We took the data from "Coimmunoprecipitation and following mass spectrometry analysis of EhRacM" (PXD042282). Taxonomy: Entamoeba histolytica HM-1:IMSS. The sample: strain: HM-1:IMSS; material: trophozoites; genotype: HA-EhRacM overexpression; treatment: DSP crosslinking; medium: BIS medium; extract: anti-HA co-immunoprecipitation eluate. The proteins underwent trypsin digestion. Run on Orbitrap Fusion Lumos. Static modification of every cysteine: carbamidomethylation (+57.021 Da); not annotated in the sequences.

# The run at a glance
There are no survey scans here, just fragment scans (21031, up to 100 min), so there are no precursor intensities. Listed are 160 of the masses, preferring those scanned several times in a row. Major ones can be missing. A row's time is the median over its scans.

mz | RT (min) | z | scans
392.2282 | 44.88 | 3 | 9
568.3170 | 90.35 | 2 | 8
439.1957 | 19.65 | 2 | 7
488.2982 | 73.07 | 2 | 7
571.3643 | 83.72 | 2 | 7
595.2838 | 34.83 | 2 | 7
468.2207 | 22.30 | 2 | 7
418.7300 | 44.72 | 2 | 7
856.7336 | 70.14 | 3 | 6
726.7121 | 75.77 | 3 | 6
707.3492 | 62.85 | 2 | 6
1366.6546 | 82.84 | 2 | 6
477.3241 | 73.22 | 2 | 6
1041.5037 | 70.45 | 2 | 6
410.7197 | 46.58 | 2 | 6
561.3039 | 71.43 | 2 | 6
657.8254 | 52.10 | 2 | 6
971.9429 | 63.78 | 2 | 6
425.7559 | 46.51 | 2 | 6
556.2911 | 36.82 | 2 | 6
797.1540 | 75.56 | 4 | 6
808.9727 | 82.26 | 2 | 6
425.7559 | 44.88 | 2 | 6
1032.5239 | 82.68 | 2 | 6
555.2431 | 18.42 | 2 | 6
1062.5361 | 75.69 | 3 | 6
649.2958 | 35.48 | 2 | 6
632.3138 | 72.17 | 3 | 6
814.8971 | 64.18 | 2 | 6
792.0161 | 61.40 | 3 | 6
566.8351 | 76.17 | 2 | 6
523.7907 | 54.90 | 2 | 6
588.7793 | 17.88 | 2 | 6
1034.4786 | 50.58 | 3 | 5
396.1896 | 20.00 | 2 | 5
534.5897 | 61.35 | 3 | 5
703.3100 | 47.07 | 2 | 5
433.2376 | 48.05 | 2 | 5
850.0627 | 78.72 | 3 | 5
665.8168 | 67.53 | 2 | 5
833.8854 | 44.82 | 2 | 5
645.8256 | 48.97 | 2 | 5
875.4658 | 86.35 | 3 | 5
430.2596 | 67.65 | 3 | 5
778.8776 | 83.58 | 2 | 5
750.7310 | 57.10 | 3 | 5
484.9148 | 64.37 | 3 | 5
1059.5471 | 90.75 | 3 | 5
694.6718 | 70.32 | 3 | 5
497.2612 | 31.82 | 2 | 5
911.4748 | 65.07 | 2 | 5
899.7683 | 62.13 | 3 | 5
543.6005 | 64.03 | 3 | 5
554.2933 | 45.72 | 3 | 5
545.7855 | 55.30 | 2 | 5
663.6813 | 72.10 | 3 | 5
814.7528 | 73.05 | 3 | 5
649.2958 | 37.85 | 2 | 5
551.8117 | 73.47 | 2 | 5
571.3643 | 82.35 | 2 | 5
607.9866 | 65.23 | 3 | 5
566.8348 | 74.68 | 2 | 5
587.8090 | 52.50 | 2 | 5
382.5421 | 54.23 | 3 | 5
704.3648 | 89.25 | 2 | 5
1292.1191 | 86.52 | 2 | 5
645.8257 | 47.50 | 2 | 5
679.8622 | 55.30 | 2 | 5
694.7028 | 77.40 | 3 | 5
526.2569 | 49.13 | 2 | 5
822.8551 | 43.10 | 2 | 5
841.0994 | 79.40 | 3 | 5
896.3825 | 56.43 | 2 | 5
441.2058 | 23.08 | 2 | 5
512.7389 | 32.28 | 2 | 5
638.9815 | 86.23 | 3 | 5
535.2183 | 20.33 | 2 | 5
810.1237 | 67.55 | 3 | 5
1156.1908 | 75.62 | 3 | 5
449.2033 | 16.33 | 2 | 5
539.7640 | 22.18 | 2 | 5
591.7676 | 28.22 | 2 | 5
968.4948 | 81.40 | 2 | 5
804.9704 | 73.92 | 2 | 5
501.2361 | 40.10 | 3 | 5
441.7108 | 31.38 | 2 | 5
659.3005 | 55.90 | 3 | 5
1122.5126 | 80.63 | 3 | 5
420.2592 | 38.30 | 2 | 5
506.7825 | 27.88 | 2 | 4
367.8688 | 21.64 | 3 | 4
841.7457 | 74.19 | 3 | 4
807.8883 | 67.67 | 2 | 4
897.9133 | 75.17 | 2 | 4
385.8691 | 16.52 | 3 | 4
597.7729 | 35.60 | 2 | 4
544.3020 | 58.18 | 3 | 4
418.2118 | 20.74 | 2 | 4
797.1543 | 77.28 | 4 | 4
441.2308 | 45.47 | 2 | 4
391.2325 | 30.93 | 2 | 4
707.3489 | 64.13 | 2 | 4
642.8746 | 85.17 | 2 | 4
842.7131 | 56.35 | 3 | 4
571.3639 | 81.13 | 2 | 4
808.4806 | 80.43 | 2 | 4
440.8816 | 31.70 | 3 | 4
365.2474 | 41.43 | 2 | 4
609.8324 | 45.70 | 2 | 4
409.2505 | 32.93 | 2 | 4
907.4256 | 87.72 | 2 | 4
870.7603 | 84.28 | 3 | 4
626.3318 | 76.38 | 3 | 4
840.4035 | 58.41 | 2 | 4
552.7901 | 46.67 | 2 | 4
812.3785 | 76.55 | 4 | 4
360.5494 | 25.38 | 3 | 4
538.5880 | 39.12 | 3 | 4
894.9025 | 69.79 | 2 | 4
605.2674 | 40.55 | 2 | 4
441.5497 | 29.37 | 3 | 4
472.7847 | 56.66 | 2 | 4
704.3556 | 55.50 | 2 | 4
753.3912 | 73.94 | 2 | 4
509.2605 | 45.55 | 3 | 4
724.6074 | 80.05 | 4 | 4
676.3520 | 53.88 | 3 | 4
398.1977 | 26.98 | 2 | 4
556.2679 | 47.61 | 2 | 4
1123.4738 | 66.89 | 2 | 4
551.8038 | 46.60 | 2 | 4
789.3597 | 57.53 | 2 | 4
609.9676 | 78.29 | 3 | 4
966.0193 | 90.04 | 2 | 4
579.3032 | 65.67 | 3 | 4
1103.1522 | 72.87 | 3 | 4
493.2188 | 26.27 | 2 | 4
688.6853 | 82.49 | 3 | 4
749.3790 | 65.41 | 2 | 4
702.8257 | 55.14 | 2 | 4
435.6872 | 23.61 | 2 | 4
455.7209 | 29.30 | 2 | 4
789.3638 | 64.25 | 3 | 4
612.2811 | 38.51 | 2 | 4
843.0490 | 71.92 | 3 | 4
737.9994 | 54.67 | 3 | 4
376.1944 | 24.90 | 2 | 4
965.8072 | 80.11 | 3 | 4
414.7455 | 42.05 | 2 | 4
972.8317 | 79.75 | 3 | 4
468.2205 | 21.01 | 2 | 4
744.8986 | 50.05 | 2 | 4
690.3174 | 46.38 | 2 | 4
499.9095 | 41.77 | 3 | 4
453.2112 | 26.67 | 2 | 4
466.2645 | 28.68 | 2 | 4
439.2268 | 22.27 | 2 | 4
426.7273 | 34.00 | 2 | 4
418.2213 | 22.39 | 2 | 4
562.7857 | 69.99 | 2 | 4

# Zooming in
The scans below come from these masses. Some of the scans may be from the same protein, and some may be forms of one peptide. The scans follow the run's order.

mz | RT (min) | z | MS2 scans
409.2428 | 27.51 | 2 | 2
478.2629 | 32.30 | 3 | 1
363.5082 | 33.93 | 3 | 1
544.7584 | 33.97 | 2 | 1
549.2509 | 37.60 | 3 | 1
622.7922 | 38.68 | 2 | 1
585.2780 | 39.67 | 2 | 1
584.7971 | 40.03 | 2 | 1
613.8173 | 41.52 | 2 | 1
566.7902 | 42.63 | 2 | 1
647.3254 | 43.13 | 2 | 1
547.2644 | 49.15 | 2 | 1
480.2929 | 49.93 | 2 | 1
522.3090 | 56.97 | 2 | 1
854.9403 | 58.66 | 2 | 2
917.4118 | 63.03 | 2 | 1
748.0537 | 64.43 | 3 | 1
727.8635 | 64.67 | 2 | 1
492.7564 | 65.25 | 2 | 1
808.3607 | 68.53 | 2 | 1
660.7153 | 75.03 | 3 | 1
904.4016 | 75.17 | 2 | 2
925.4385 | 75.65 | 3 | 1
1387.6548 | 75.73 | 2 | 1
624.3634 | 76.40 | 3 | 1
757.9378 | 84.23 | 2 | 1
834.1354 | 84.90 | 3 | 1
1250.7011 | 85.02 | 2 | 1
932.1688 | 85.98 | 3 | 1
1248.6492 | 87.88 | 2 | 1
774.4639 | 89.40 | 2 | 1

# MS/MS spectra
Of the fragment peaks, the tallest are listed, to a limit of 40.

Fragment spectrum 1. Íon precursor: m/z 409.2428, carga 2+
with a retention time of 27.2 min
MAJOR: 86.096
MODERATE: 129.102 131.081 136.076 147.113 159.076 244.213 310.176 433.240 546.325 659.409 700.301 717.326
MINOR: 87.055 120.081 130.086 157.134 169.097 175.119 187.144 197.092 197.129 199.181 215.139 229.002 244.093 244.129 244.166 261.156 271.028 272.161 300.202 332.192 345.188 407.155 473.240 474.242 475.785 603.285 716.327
Matched peaks:
147.113 y1
261.156 y2
332.192 y3
433.240 y4
546.325 y5
659.409 y6
159.076 b2
272.161 b3
129.102 y1-H2O
130.086 y1-NH3
244.129 y2-NH3
131.081 a2
244.166 a3
187.144 internal IT-CO
197.129 internal IT-H2O
215.139 internal IT
86.096 L/I immonium
87.055 N immonium
What it could be:
1. SAIITANK (confidence 0.99)

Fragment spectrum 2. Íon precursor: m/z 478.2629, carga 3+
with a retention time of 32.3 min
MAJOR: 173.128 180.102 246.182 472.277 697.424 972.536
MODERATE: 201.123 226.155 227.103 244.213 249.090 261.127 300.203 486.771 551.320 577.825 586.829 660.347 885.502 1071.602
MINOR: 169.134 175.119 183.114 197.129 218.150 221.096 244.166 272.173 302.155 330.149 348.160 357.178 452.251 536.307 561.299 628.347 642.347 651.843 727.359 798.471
Matched peaks:
246.182 y2
472.277 y4
697.424 y6
798.471 y7
885.502 y8
972.536 y9
486.771 y9++
1071.602 y10
536.307 y10++
586.829 y11++
660.347 y12++
261.127 b2
577.825 y11-H2O++
628.347 y12-CH4SO++
197.129 b2-CH4SO
173.128 internal TV-CO
183.114 internal TV-H2O
201.123 internal TV
221.096 internal M[Oxidation]T-CO
226.155 internal PK
227.103 internal PE
249.090 internal M[Oxidation]T
330.149 internal M[Oxidation]TV-H2O
348.160 internal M[Oxidation]TV
452.251 internal PKPE
551.320 internal PKPEV
What it could be:
1. IM[Oxidation]TVSSTPKPEVK (confidence 0.99)

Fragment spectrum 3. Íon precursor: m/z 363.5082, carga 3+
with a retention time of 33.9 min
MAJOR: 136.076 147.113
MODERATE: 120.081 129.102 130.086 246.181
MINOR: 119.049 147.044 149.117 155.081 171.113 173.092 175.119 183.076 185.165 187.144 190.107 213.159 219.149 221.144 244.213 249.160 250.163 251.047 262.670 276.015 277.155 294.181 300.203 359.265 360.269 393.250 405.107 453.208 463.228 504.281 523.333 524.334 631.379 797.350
Matched peaks:
147.113 y1
294.181 y2
393.250 y3
797.350 y6
463.228 y7++
129.102 y1-H2O
130.086 y1-NH3
277.155 y2-NH3
504.281 y4-H2O
405.107 internal CDE
120.081 F immonium
136.076 Y immonium
What it could be:
1. YKCDEVFK (confidence 0.99)

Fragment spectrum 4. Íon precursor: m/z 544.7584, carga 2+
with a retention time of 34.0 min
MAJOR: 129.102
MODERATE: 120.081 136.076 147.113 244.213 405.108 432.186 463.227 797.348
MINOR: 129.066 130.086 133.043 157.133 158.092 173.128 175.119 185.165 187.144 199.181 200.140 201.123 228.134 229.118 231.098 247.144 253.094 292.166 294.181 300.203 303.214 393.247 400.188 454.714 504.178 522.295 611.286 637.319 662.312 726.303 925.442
Same neutral mass as scan 3, in a different charge state and at about the same time. The peaks in common include that scan's y1, y2, y3, y6 and y7++.
Matched peaks:
147.113 y1
294.181 y2
393.247 y3
522.295 y4
637.319 y5
797.348 y6
925.442 y7
463.227 y7++
292.166 b2
129.102 y1-H2O
130.086 y1-NH3
454.714 y7-NH3++
201.123 internal EV-CO
229.118 internal EV
247.144 internal VF
405.108 internal CDE
504.178 internal CDEV
120.081 F immonium
133.043 C(cam) immonium
136.076 Y immonium
What it could be:
1. YKCDEVFK (confidence 0.99)

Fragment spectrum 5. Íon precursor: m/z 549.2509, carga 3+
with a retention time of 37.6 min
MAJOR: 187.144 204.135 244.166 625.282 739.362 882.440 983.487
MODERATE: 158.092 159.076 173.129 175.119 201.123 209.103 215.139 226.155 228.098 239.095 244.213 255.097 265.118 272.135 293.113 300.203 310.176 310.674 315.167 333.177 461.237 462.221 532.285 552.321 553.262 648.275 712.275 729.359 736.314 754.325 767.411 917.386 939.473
Matched peaks:
204.135 y2
333.177 y3
462.221 y4
625.282 y5
754.325 y6
917.386 y7
729.359 b6
315.167 y3-H2O
736.314 y6-H2O
What it could be:
1. M[Oxidation]EKPLNYEYEEGK (confidence 0.99)

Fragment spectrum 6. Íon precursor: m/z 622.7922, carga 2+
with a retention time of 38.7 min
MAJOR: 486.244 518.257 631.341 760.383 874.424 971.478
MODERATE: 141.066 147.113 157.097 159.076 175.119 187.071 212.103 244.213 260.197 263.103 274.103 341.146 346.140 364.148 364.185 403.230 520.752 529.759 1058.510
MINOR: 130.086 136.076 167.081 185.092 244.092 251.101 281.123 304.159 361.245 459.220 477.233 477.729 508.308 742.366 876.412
Matched peaks:
175.119 y1
304.159 y2
403.230 y3
518.257 y4
631.341 y5
760.383 y6
874.424 y7
971.478 y8
486.244 y8++
1058.510 y9
529.759 y9++
187.071 b2
274.103 b3
742.366 y6-H2O
477.233 y8-H2O++
477.729 y8-NH3++
520.752 y9-H2O++
159.076 a2
157.097 internal SP-CO
167.081 internal SP-H2O
185.092 internal SP
212.103 internal PN
244.092 internal NE
341.146 internal PNE
What it could be:
1. GESPNELDVER (confidence 0.99)

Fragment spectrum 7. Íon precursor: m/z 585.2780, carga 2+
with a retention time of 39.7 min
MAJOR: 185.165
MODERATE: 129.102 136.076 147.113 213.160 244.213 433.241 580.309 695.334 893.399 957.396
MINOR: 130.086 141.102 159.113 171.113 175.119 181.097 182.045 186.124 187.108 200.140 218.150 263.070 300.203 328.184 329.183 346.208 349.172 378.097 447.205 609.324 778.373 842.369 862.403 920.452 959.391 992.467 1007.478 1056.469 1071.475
Matched peaks:
147.113 y1
218.150 y2
346.208 y3
433.241 y4
580.309 y5
695.334 y6
842.369 y7
957.396 y8
1056.469 y9
213.160 b2
328.184 b3
129.102 y1-H2O
130.086 y1-NH3
200.140 y2-H2O
329.183 y3-NH3
778.373 y7-CH4SO
893.399 y8-CH4SO
992.467 y9-CH4SO
185.165 a2
263.070 internal DM[Oxidation]
378.097 internal DM[Oxidation]D
What it could be:
1. LVDM[Oxidation]DFSQAK (confidence 0.99)

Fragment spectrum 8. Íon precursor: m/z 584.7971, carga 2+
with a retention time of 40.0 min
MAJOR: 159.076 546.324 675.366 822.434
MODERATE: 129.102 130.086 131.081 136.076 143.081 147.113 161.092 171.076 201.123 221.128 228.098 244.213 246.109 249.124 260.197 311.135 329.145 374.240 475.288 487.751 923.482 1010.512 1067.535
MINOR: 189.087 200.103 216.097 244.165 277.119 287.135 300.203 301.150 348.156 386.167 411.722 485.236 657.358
Matched peaks:
147.113 y1
260.197 y2
374.240 y3
475.288 y4
546.324 y5
675.366 y6
822.434 y7
411.722 y7++
923.482 y8
1010.512 y9
1067.535 y10
159.076 b2
246.109 b3
129.102 y1-H2O
130.086 y1-NH3
657.358 y6-H2O
228.098 b3-H2O
329.145 b4-H2O
131.081 a2
161.092 internal ST-CO
171.076 internal ST-H2O
189.087 internal ST
216.097 internal TN
221.128 internal TF-CO
249.124 internal TF
277.119 internal FE
287.135 internal ATN
348.156 internal FEA
What it could be:
1. TGSTFEATNIK (confidence 0.99)

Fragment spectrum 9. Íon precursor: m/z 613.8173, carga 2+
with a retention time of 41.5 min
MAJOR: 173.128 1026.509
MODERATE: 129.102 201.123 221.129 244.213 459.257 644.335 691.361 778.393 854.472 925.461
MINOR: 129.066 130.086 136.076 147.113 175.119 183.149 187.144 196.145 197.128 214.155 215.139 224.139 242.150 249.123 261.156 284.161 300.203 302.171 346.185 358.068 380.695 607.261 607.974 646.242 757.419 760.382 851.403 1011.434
Matched peaks:
147.113 y1
691.361 y7
346.185 y7++
778.393 y8
925.461 y9
1026.509 y10
201.123 b2
302.171 b3
129.102 y1-H2O
130.086 y1-NH3
760.382 y8-H2O
380.695 y8-H2O++
284.161 b3-H2O
173.128 a2
221.129 internal TF-CO
249.123 internal TF
What it could be:
1. TVTFSPSSSSVK (confidence 0.90)

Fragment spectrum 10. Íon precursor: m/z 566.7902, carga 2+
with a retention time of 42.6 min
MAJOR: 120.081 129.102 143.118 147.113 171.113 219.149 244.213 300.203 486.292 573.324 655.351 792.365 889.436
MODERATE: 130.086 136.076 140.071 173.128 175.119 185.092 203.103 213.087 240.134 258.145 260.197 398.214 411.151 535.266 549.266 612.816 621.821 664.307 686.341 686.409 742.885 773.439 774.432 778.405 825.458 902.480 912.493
Matched peaks:
147.113 y1
260.197 y2
486.292 y4
573.324 y5
686.409 y6
773.439 y7
902.480 y8
129.102 y1-H2O
130.086 y1-NH3
213.087 b2-H2O
203.103 a2
What it could be:
1. ETESLSPELK (confidence 0.99)

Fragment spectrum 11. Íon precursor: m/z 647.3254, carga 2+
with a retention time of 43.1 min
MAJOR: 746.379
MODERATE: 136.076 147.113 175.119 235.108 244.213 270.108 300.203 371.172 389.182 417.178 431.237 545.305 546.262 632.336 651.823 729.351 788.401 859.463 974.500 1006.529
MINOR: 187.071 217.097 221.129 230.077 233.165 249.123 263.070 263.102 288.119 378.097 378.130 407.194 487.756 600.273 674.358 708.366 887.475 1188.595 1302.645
Matched peaks:
147.113 y1
545.305 y5
632.336 y6
746.379 y7
859.463 y8
1006.529 y9
187.071 b2
288.119 b3
729.351 y7-NH3
270.108 b3-H2O
417.178 b4-H2O
221.129 internal TF-CO
249.123 internal TF
What it could be:
1. EGTFINSGNNIK (confidence 0.99)
Looks chimeric with: FDDM[Oxidation]INDVSVNKDQQR (3+, m/z 647.30): y1 175.119, b2 263.102, b3 378.130, y3 431.237, y4 546.262, y5 674.358, y6 788.401, y7 887.475, y8 974.500, y10 1188.595, y11 1302.645

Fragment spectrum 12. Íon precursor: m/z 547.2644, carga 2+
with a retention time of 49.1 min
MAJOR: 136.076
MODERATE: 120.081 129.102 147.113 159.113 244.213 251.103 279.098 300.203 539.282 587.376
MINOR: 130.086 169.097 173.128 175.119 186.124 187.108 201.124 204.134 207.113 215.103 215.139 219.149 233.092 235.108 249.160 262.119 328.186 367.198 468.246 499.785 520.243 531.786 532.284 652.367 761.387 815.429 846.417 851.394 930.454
Matched peaks:
147.113 y1
204.134 y2
367.198 y3
468.246 y4
539.282 y5
652.367 y6
815.429 y7
930.454 y8
279.098 b2
129.102 y1-H2O
130.086 y1-NH3
186.124 y2-H2O
187.108 y2-NH3
251.103 a2
136.076 Y immonium
What it could be:
1. YDYIATYGK (confidence 0.99)

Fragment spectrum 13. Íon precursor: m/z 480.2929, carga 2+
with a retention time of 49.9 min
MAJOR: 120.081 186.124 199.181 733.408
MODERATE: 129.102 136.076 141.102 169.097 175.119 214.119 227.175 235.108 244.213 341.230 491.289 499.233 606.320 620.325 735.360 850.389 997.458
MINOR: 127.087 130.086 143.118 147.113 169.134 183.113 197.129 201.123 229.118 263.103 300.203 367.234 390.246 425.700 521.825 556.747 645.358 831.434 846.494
Matched peaks:
147.113 y1
620.325 y6
733.408 y7
846.494 y8
227.175 b2
129.102 y1-H2O
130.086 y1-NH3
199.181 a2
What it could be:
1. LILEGSSIK (confidence 0.99)
Looks chimeric with: NVLDFDEDTSKR (3+, m/z 480.23): y1 175.119, b2 214.119, y3 390.246, y5 606.320, y6 735.360, y7 850.389, y8 997.458

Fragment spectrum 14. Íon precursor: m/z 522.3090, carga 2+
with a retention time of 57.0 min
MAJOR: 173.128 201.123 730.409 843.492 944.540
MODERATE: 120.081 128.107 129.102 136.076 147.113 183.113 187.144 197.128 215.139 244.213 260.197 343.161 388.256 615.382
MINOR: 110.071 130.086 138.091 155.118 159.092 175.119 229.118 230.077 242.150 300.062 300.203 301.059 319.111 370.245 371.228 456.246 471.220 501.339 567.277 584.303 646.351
Matched peaks:
147.113 y1
260.197 y2
388.256 y3
501.339 y4
615.382 y5
730.409 y6
843.492 y7
944.540 y8
201.123 b2
129.102 y1-H2O
130.086 y1-NH3
370.245 y3-H2O
371.228 y3-NH3
183.113 b2-H2O
173.128 a2
187.144 internal TL-CO
197.128 internal TL-H2O
215.139 internal TL
229.118 internal LD
230.077 internal DN
242.150 internal IQ
343.161 internal LDN
456.246 internal LDNI
471.220 internal DNIQ
What it could be:
1. VTLDNIQLK (confidence 0.99)

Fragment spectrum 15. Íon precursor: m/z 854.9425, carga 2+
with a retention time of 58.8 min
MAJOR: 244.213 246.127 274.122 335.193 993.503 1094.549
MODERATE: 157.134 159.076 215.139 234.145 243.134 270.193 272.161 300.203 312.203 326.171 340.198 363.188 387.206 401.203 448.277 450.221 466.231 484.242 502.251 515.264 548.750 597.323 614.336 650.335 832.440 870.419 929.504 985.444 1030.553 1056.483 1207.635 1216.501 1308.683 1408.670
Matched peaks:
234.145 y2
335.193 y3
448.277 y4
993.503 y9
1094.549 y10
1207.635 y11
1308.683 y12
159.076 b2
272.161 b3
401.203 b4
502.251 b5
929.504 y9-CH4SO
1030.553 y10-CH4SO
484.242 b5-H2O
597.323 b6-H2O
870.419 b9-NH3
What it could be:
1. SAIETITGNM[Oxidation]NIITSK (confidence 0.99)

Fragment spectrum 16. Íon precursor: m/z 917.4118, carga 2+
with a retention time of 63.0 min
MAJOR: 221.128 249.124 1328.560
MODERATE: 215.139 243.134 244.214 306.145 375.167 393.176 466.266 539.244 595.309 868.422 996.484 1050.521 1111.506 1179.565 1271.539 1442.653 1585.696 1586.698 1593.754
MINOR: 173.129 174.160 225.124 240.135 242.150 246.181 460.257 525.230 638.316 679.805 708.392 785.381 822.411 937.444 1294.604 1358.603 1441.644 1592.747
Matched peaks:
246.181 y2
466.266 y4
595.309 y5
708.392 y6
868.422 y7
996.484 y8
1111.506 y9
1271.539 y10
1328.560 y11
1441.644 y12
1585.696 y14
249.124 b2
306.145 b3
393.176 b4
375.167 b4-H2O
221.128 a2
215.139 internal IE-CO
225.124 internal IE-H2O
243.134 internal IE
1442.653 y12 iso1
1586.698 y14 iso1
What it could be:
1. TFGSIGCDQCIEGYVK (confidence 0.99)

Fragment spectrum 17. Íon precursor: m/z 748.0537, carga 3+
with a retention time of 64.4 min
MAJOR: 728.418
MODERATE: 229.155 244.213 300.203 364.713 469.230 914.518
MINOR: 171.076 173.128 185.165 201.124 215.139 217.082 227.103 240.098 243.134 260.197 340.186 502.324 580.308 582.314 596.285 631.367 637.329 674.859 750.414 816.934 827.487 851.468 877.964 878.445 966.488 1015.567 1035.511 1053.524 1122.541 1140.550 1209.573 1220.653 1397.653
Matched peaks:
260.197 y2
502.324 y4
631.367 y5
728.418 y6
364.713 y6++
827.487 y7
914.518 y8
1015.567 y9
201.124 b2
580.308 b5
637.329 b6
750.414 b7
851.468 b8
966.488 b9
1053.524 b10
1140.550 b11
1035.511 b10-H2O
1122.541 b11-H2O
1209.573 b12-H2O
1397.653 b14-H2O
173.128 a2
215.139 internal IT
217.082 internal SE
227.103 internal PE
243.134 internal EI
340.186 internal PEL
469.230 internal PELE
582.314 internal PELEL
What it could be:
1. LSEIHGITDSSSTSVPELELK (confidence 0.99)

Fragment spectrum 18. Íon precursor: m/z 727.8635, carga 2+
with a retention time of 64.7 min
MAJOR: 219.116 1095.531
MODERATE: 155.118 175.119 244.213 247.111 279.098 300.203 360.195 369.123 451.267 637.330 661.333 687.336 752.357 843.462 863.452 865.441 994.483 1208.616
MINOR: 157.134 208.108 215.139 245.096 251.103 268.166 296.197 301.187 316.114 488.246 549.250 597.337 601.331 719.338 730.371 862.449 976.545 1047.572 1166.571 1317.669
Matched peaks:
175.119 y1
451.267 y3
637.330 y5
752.357 y6
865.441 y7
994.483 y8
1095.531 y9
1208.616 y10
247.111 b2
360.195 b3
296.197 b3-CH4SO
219.116 a2
215.139 internal IT
What it could be:
1. M[Oxidation]VITEIDADLYR (confidence 0.99)

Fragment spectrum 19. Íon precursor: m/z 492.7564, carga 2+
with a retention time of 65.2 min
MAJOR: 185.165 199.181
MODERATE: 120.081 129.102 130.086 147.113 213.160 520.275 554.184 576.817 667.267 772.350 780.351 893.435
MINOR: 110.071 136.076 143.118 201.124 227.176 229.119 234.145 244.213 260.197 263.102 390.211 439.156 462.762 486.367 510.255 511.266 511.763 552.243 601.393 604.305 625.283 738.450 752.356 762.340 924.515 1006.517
Matched peaks:
147.113 y1
234.145 y2
510.255 y4
625.283 y5
772.350 y6
213.160 b2
129.102 y1-H2O
130.086 y1-NH3
185.165 a2
120.081 F immonium
What it could be:
1. VLFDFESK (confidence 0.99)

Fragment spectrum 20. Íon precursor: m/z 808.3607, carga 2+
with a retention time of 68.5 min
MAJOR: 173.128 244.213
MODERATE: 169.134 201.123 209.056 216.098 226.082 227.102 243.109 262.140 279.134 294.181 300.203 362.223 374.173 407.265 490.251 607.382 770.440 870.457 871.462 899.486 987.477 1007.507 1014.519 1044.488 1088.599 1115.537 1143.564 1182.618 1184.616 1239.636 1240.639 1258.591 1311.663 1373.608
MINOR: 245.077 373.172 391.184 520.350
Matched peaks:
294.181 y2
407.265 y3
520.350 y4
607.382 y5
770.440 y6
899.486 y7
1014.519 y8
1143.564 y9
1258.591 y10
1373.608 y11
243.109 b2
226.082 b2-NH3
What it could be:
1. NQDDEDEYSILFK (confidence 0.99)

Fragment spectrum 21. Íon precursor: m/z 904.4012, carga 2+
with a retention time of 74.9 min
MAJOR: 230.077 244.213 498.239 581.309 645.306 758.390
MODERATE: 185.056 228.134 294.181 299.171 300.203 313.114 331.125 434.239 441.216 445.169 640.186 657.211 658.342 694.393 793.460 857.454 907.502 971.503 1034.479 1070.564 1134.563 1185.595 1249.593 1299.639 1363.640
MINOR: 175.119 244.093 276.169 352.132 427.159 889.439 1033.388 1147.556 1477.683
Matched peaks:
294.181 y2
441.216 y3
498.239 y4
645.306 y5
758.390 y6
857.454 y7
971.503 y8
1134.563 y9
1249.593 y10
1363.640 y11
1477.683 y12
230.077 b2
331.125 b3
445.169 b4
276.169 y2-H2O
434.239 y4-CH4SO
581.309 y5-CH4SO
694.393 y6-CH4SO
793.460 y7-CH4SO
907.502 y8-CH4SO
1070.564 y9-CH4SO
1185.595 y10-CH4SO
1299.639 y11-CH4SO
313.114 b3-H2O
427.159 b4-H2O
657.211 b6-NH3
1033.388 b9-NH3
352.132 internal FGM[Oxidation]
What it could be:
1. DNTNNDYNVIFGM[Oxidation]FK (confidence 0.99)

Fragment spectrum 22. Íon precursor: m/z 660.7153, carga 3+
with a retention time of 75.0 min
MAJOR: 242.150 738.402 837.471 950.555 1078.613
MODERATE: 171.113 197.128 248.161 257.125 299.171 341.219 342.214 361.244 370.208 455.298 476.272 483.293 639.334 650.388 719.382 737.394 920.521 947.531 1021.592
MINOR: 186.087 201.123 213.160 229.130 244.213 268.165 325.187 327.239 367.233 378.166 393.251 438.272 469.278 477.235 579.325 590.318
Matched peaks:
393.251 y3
197.128 y3++
650.388 y6
920.521 y9
579.325 b5
737.394 b7
947.531 b9
719.382 b7-H2O
What it could be:
1. NITHLASPLLGNVGTVFVK (confidence 0.90)
Looks chimeric with: GALGALVVYDITK (2+, m/z 660.38): b3 242.150, y2 248.161, b4 299.171, y3 361.244, b5 370.208, y4 476.272, b6 483.293, y5 639.334, y6 738.402, y7 837.471, y8 950.555, y9 1021.592, y10 1078.613

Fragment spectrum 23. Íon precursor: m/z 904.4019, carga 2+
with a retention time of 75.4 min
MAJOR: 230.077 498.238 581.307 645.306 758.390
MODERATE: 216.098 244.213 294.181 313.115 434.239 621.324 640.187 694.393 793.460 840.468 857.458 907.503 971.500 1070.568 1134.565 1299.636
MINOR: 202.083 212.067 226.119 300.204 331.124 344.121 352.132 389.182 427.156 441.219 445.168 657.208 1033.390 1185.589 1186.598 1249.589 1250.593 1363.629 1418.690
The same precursor as scan 21 and at about the same time. Recurring here: that scan's y4, y5, y6, y7, y8, y9, y10 and y11.
Matched peaks:
294.181 y2
441.219 y3
498.238 y4
645.306 y5
758.390 y6
857.458 y7
971.500 y8
1134.565 y9
1249.589 y10
1363.629 y11
230.077 b2
331.124 b3
445.168 b4
434.239 y4-CH4SO
581.307 y5-CH4SO
694.393 y6-CH4SO
793.460 y7-CH4SO
907.503 y8-CH4SO
1070.568 y9-CH4SO
1185.589 y10-CH4SO
1299.636 y11-CH4SO
212.067 b2-H2O
313.115 b3-H2O
427.156 b4-H2O
657.208 b6-NH3
1033.390 b9-NH3
202.083 a2
216.098 internal NT
344.121 internal NND
352.132 internal FGM[Oxidation]
1186.598 y10-CH4SO iso1
1250.593 y10 iso1
What it could be:
1. DNTNNDYNVIFGM[Oxidation]FK (confidence 0.99)

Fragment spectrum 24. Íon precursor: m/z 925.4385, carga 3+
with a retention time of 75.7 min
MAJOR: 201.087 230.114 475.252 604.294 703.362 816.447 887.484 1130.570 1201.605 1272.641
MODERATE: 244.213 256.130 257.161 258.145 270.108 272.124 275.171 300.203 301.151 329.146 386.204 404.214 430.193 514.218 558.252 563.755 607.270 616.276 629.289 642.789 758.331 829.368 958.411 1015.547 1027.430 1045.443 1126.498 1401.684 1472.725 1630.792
Matched peaks:
275.171 y2
404.214 y3
475.252 y4
604.294 y5
703.362 y6
816.447 y7
887.484 y8
1015.547 y9
1130.570 y10
1201.605 y11
1272.641 y12
1401.684 y13
1472.725 y14
1630.792 y16
230.114 b2
301.151 b3
430.193 b4
558.252 b5
629.289 b6
758.331 b7
829.368 b8
958.411 b9
1045.443 b10
257.161 y2-H2O
258.145 y2-NH3
386.204 y3-H2O
1027.430 b10-H2O
1126.498 b11-H2O
201.087 internal AE
272.124 internal AEA
329.146 internal QAE
What it could be:
1. TQAEQAEAESVSAAEAADQALVEAEQK (confidence 0.99)

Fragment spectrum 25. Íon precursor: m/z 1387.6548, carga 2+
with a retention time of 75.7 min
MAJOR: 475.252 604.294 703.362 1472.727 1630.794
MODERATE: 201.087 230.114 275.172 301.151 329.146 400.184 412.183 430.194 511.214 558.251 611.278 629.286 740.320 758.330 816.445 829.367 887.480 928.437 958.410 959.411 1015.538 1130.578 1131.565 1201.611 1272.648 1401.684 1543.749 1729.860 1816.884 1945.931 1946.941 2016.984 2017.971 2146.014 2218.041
Same neutral mass as scan 24, in a different charge state and at about the same time. Shared peaks include scan 24's y8, y9, y10, y11, y12, y13, y14 and y16.
Matched peaks:
275.172 y2
475.252 y4
604.294 y5
703.362 y6
816.445 y7
887.480 y8
1015.538 y9
1130.578 y10
1201.611 y11
1272.648 y12
1401.684 y13
1472.727 y14
1543.749 y15
1630.794 y16
1729.860 y17
1816.884 y18
1945.931 y19
2016.984 y20
2146.014 y21
230.114 b2
301.151 b3
430.194 b4
558.251 b5
629.286 b6
758.330 b7
829.367 b8
958.410 b9
412.183 b4-H2O
611.278 b6-H2O
740.320 b7-H2O
201.087 internal AE
329.146 internal QAE
400.184 internal AEQA
959.411 b9 iso1
1946.941 y19 iso1
2017.971 y20 iso1
What it could be:
1. TQAEQAEAESVSAAEAADQALVEAEQK (confidence 0.99)

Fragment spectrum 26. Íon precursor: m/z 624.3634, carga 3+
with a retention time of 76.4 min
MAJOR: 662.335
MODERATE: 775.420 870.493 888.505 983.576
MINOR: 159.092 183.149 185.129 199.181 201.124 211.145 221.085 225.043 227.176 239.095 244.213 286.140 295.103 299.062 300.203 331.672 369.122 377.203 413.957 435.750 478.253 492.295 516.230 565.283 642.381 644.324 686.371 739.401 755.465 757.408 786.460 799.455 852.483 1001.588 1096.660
Matched peaks:
377.203 y3
478.253 y4
565.283 y5
662.335 y6
331.672 y6++
775.420 y7
888.505 y8
1001.588 y9
686.371 b6
799.455 b7
870.493 b8
435.750 b8++
983.576 b9
492.295 b9++
1096.660 b10
644.324 y6-H2O
757.408 y7-H2O
852.483 b8-H2O
201.124 a2
183.149 internal IP-CO
185.129 internal LA
199.181 internal LL-CO
211.145 internal IP
227.176 internal LL
286.140 internal PST
516.230 internal PSTTE
What it could be:
1. VEKDTLLAIIIPSTTEK (confidence 0.99)

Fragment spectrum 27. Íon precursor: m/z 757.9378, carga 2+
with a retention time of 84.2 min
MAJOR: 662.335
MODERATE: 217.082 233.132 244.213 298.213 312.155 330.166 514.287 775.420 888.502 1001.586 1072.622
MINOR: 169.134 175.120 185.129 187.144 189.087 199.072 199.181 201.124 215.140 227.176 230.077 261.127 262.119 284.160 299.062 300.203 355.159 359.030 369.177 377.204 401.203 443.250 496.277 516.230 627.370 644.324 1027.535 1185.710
Against scan 26, the neutral mass is about 356.21 Da lighter. Recurring here: that scan's y3, y6, y7, y8 and y9. Shifted by that mass: scan 26's b6 to 330.166 (b3 here), b7 to 443.250 (b4 here), b8 to 514.287 (b5 here), b9 to 627.370 (b6 here).
Matched peaks:
377.204 y3
662.335 y6
775.420 y7
888.502 y8
1001.586 y9
1072.622 y10
1185.710 y11
217.082 b2
330.166 b3
443.250 b4
514.287 b5
627.370 b6
644.324 y6-H2O
199.072 b2-H2O
312.155 b3-H2O
496.277 b5-H2O
189.087 a2
185.129 internal LA
187.144 internal TL-CO
199.181 internal LL-CO
215.140 internal TL
227.176 internal LL
298.213 internal LLA
516.230 internal PSTTE
What it could be:
1. DTLLAIIIPSTTEK (confidence 0.99)

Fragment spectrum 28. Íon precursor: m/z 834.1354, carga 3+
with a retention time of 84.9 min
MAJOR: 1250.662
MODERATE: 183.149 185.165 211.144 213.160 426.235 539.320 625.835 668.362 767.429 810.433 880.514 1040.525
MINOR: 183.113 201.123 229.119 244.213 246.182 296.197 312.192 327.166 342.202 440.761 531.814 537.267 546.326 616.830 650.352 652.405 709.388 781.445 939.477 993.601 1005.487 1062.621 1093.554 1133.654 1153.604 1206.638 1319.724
Matched peaks:
246.182 y2
546.326 y5
709.388 y6
810.433 y7
939.477 y8
1040.525 y9
1153.604 y10
1250.662 y11
625.835 y11++
213.160 b2
342.202 b3
668.362 b6
767.429 b7
880.514 b8
993.601 b9
616.830 y11-H2O++
650.352 b6-H2O
1062.621 b10-H2O
1133.654 b11-H2O
185.165 a2
183.113 internal IS-H2O
183.149 internal PI-CO
201.123 internal IS
211.144 internal PI
229.119 internal VE
312.192 internal PIT
327.166 internal PTQ
426.235 internal PTQV
539.320 internal PTQVI
652.405 internal PTQVII
What it could be:
1. LVEPTQVIISAVPITETYSNVVK (confidence 0.99)

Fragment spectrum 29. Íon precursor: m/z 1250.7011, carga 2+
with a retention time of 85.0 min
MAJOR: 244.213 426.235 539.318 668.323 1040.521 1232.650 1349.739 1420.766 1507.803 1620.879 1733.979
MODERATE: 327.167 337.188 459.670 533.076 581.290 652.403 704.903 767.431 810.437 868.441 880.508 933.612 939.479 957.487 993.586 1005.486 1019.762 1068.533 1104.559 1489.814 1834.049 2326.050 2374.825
Same neutral mass as scan 28, at another charge and at about the same time. The peaks in common include scan 28's b7, b8, b9, y7, y8 and y9.
Matched peaks:
810.437 y7
939.479 y8
1040.521 y9
1349.739 y12
1420.766 y13
1507.803 y14
1620.879 y15
1733.979 y16
767.431 b7
880.508 b8
993.586 b9
1232.650 y11-H2O
1489.814 y14-H2O
327.167 internal PTQ
426.235 internal PTQV
539.318 internal PTQVI
652.403 internal PTQVII
What it could be:
1. LVEPTQVIISAVPITETYSNVVK (confidence 0.90)

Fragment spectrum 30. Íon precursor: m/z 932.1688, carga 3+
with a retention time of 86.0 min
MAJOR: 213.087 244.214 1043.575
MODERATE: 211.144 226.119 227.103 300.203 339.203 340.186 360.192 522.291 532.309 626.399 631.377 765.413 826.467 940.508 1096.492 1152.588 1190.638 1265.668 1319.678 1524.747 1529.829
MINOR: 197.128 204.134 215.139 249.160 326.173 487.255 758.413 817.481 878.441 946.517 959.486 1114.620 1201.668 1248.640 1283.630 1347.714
Matched peaks:
204.134 y2
532.309 y6
631.377 y7
817.481 y9
946.517 y10
1043.575 y11
522.291 y11++
1190.638 y12
1319.678 y13
1529.829 y15
765.413 y15++
1248.640 y24++
826.467 b8
940.508 b9
1152.588 b11
1265.668 b12
211.144 internal IP
213.087 internal PD
227.103 internal PE
326.173 internal PDI
340.186 internal PIE
487.255 internal PIEF
What it could be:
1. GLKAEDVLNPDIPIEFPESVVGLASGK (confidence 0.99)

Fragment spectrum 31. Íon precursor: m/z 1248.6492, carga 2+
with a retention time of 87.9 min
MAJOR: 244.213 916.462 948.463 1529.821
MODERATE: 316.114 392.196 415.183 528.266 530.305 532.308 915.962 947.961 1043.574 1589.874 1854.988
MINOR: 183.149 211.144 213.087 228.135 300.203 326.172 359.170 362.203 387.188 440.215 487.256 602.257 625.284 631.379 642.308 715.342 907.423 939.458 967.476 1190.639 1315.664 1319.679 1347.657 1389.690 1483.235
Compared with scan 30, this peptide measures about 298.20 Da lighter. Shared peaks include that scan's y6, y7, y11, y12, y13 and y15. Shifted by that mass: scan 30's b8 to 528.266 (b5 here), b9 to 642.308 (b6 here), b12 to 967.476 (b9 here).
Matched peaks:
362.203 y4
532.308 y6
631.379 y7
1043.574 y11
1190.639 y12
1319.679 y13
1529.821 y15
1854.988 y18
316.114 b3
415.183 b4
528.266 b5
642.308 b6
967.476 b9
625.284 b6-NH3
387.188 a4
326.172 internal PDI
440.215 internal LNPD
487.256 internal PIEF
What it could be:
1. AEDVLNPDIPIEFPESVVGLASGK (confidence 0.90)

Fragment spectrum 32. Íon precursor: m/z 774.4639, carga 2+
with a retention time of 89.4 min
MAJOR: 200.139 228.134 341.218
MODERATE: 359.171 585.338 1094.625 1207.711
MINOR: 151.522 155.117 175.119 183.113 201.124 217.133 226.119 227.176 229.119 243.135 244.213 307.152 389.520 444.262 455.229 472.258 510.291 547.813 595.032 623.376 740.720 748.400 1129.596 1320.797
Matched peaks:
510.291 y4
623.376 y5
1094.625 y9
547.813 y9++
1207.711 y10
1320.797 y11
228.134 b2
341.218 b3
200.139 a2
183.113 internal VT-H2O
201.124 internal VT
227.176 internal IL
359.171 internal PFN
472.258 internal LPFN
585.338 internal PFNIL
748.400 internal PFNILY
What it could be:
1. NILLPFNILYVTK (confidence 0.90)

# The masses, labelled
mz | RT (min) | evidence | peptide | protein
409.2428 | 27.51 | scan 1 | SAIITANK | Serine-threonine-isoleucine rich protein (C4LXD1)
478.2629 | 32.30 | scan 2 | IM[Oxidation]TVSSTPKPEVK | Serine-threonine-isoleucine rich protein (C4LXD1)
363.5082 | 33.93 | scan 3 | YKCDEVFK | Serine-threonine-isoleucine rich protein (C4LXD1)
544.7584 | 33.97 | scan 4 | YKCDEVFK | Serine-threonine-isoleucine rich protein (C4LXD1)
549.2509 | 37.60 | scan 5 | M[Oxidation]EKPLNYEYEEGK | SH3 domain-containing protein (C4MBA4)
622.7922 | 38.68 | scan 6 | GESPNELDVER | SH3 domain-containing protein (C4MBA4)
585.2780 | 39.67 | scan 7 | LVDM[Oxidation]DFSQAK | acetyl-CoA carboxytransferase (C4M6A4)
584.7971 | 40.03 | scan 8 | TGSTFEATNIK | Serine-threonine-isoleucine rich protein (C4LXD1)
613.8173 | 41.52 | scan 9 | TVTFSPSSSSVK | Serine-threonine-isoleucine rich protein (C4LXD1)
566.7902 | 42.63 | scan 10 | ETESLSPELK | Serine-threonine-isoleucine rich protein (C4LXD1)
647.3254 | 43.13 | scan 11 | EGTFINSGNNIK | a variant or close relative of Serine-threonine-isoleucine rich protein (C4LXD1)
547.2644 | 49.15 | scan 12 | YDYIATYGK | SH3 domain-containing protein (C4MBA4)
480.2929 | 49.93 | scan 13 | LILEGSSIK | Serine-threonine-isoleucine rich protein (C4LXD1)
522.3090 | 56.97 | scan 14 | VTLDNIQLK | Serine-threonine-isoleucine rich protein (C4LXD1)
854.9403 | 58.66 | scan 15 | SAIETITGNM[Oxidation]NIITSK | Serine-threonine-isoleucine rich protein (C4LXD1)
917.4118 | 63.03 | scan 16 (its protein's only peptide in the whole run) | TFGSIGCDQCIEGYVK | CXXC-rich protein (C4M2N1) (rests on one peptide)
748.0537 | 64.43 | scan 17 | LSEIHGITDSSSTSVPELELK | Serine-threonine-isoleucine rich protein (C4LXD1)
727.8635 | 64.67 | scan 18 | M[Oxidation]VITEIDADLYR | Serine-threonine-isoleucine rich protein (C4LXD1)
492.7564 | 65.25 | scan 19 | VLFDFESK | SH3 domain-containing protein (C4MBA4)
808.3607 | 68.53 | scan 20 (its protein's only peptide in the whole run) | NQDDEDEYSILFK | EF-hand calcium-binding domain containing protein (C4M234) (rests on one peptide)
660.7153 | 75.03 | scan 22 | NITHLASPLLGNVGTVFVK | acetyl-CoA carboxytransferase (C4M6A4)
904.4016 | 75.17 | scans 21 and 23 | DNTNNDYNVIFGM[Oxidation]FK | Serine-threonine-isoleucine rich protein (C4LXD1)
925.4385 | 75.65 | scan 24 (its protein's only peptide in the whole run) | TQAEQAEAESVSAAEAADQALVEAEQK | Calcium-regulated actin-bundling protein C-terminal domain-containing protein (C4M8Z5) (rests on one peptide)
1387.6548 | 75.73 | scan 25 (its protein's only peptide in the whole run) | TQAEQAEAESVSAAEAADQALVEAEQK | Calcium-regulated actin-bundling protein C-terminal domain-containing protein (C4M8Z5) (rests on one peptide)
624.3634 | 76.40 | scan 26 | VEKDTLLAIIIPSTTEK | acetyl-CoA carboxytransferase (C4M6A4)
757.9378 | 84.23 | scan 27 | DTLLAIIIPSTTEK | acetyl-CoA carboxytransferase (C4M6A4)
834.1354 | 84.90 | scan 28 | LVEPTQVIISAVPITETYSNVVK | Serine-threonine-isoleucine rich protein (C4LXD1)
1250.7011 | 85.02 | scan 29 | LVEPTQVIISAVPITETYSNVVK | Serine-threonine-isoleucine rich protein (C4LXD1)
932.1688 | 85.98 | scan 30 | GLKAEDVLNPDIPIEFPESVVGLASGK | acetyl-CoA carboxytransferase (C4M6A4)
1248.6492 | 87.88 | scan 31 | AEDVLNPDIPIEFPESVVGLASGK | acetyl-CoA carboxytransferase (C4M6A4)
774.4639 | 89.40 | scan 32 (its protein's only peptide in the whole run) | NILLPFNILYVTK | 5'-3' exonuclease domain containing protein (C4MB93) (rests on one peptide)

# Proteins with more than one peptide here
- Scans 1, 2, 3, 4, 8, 9, 10, 11, 13, 14, 15, 17, 18, 21, 23, 28 and 29: 14 peptides of Serine-threonine-isoleucine rich protein (EHI_098510, C4LXD1) or of its close relatives.
- Scans 5, 6, 12 and 19: 4 peptides of SH3 domain-containing protein (EHI_167940, C4MBA4). These scans cover residues 64-71, 154-162, 287-297 and 480-492 of its 886 residues.
- Scans 7, 22, 26, 27, 30 and 31: 6 peptides of acetyl-CoA carboxytransferase (EHI_082530, C4M6A4). These scans cover residues 984-1010, 1039-1048, 1168-1186 and 1228-1244 of its 1244 residues.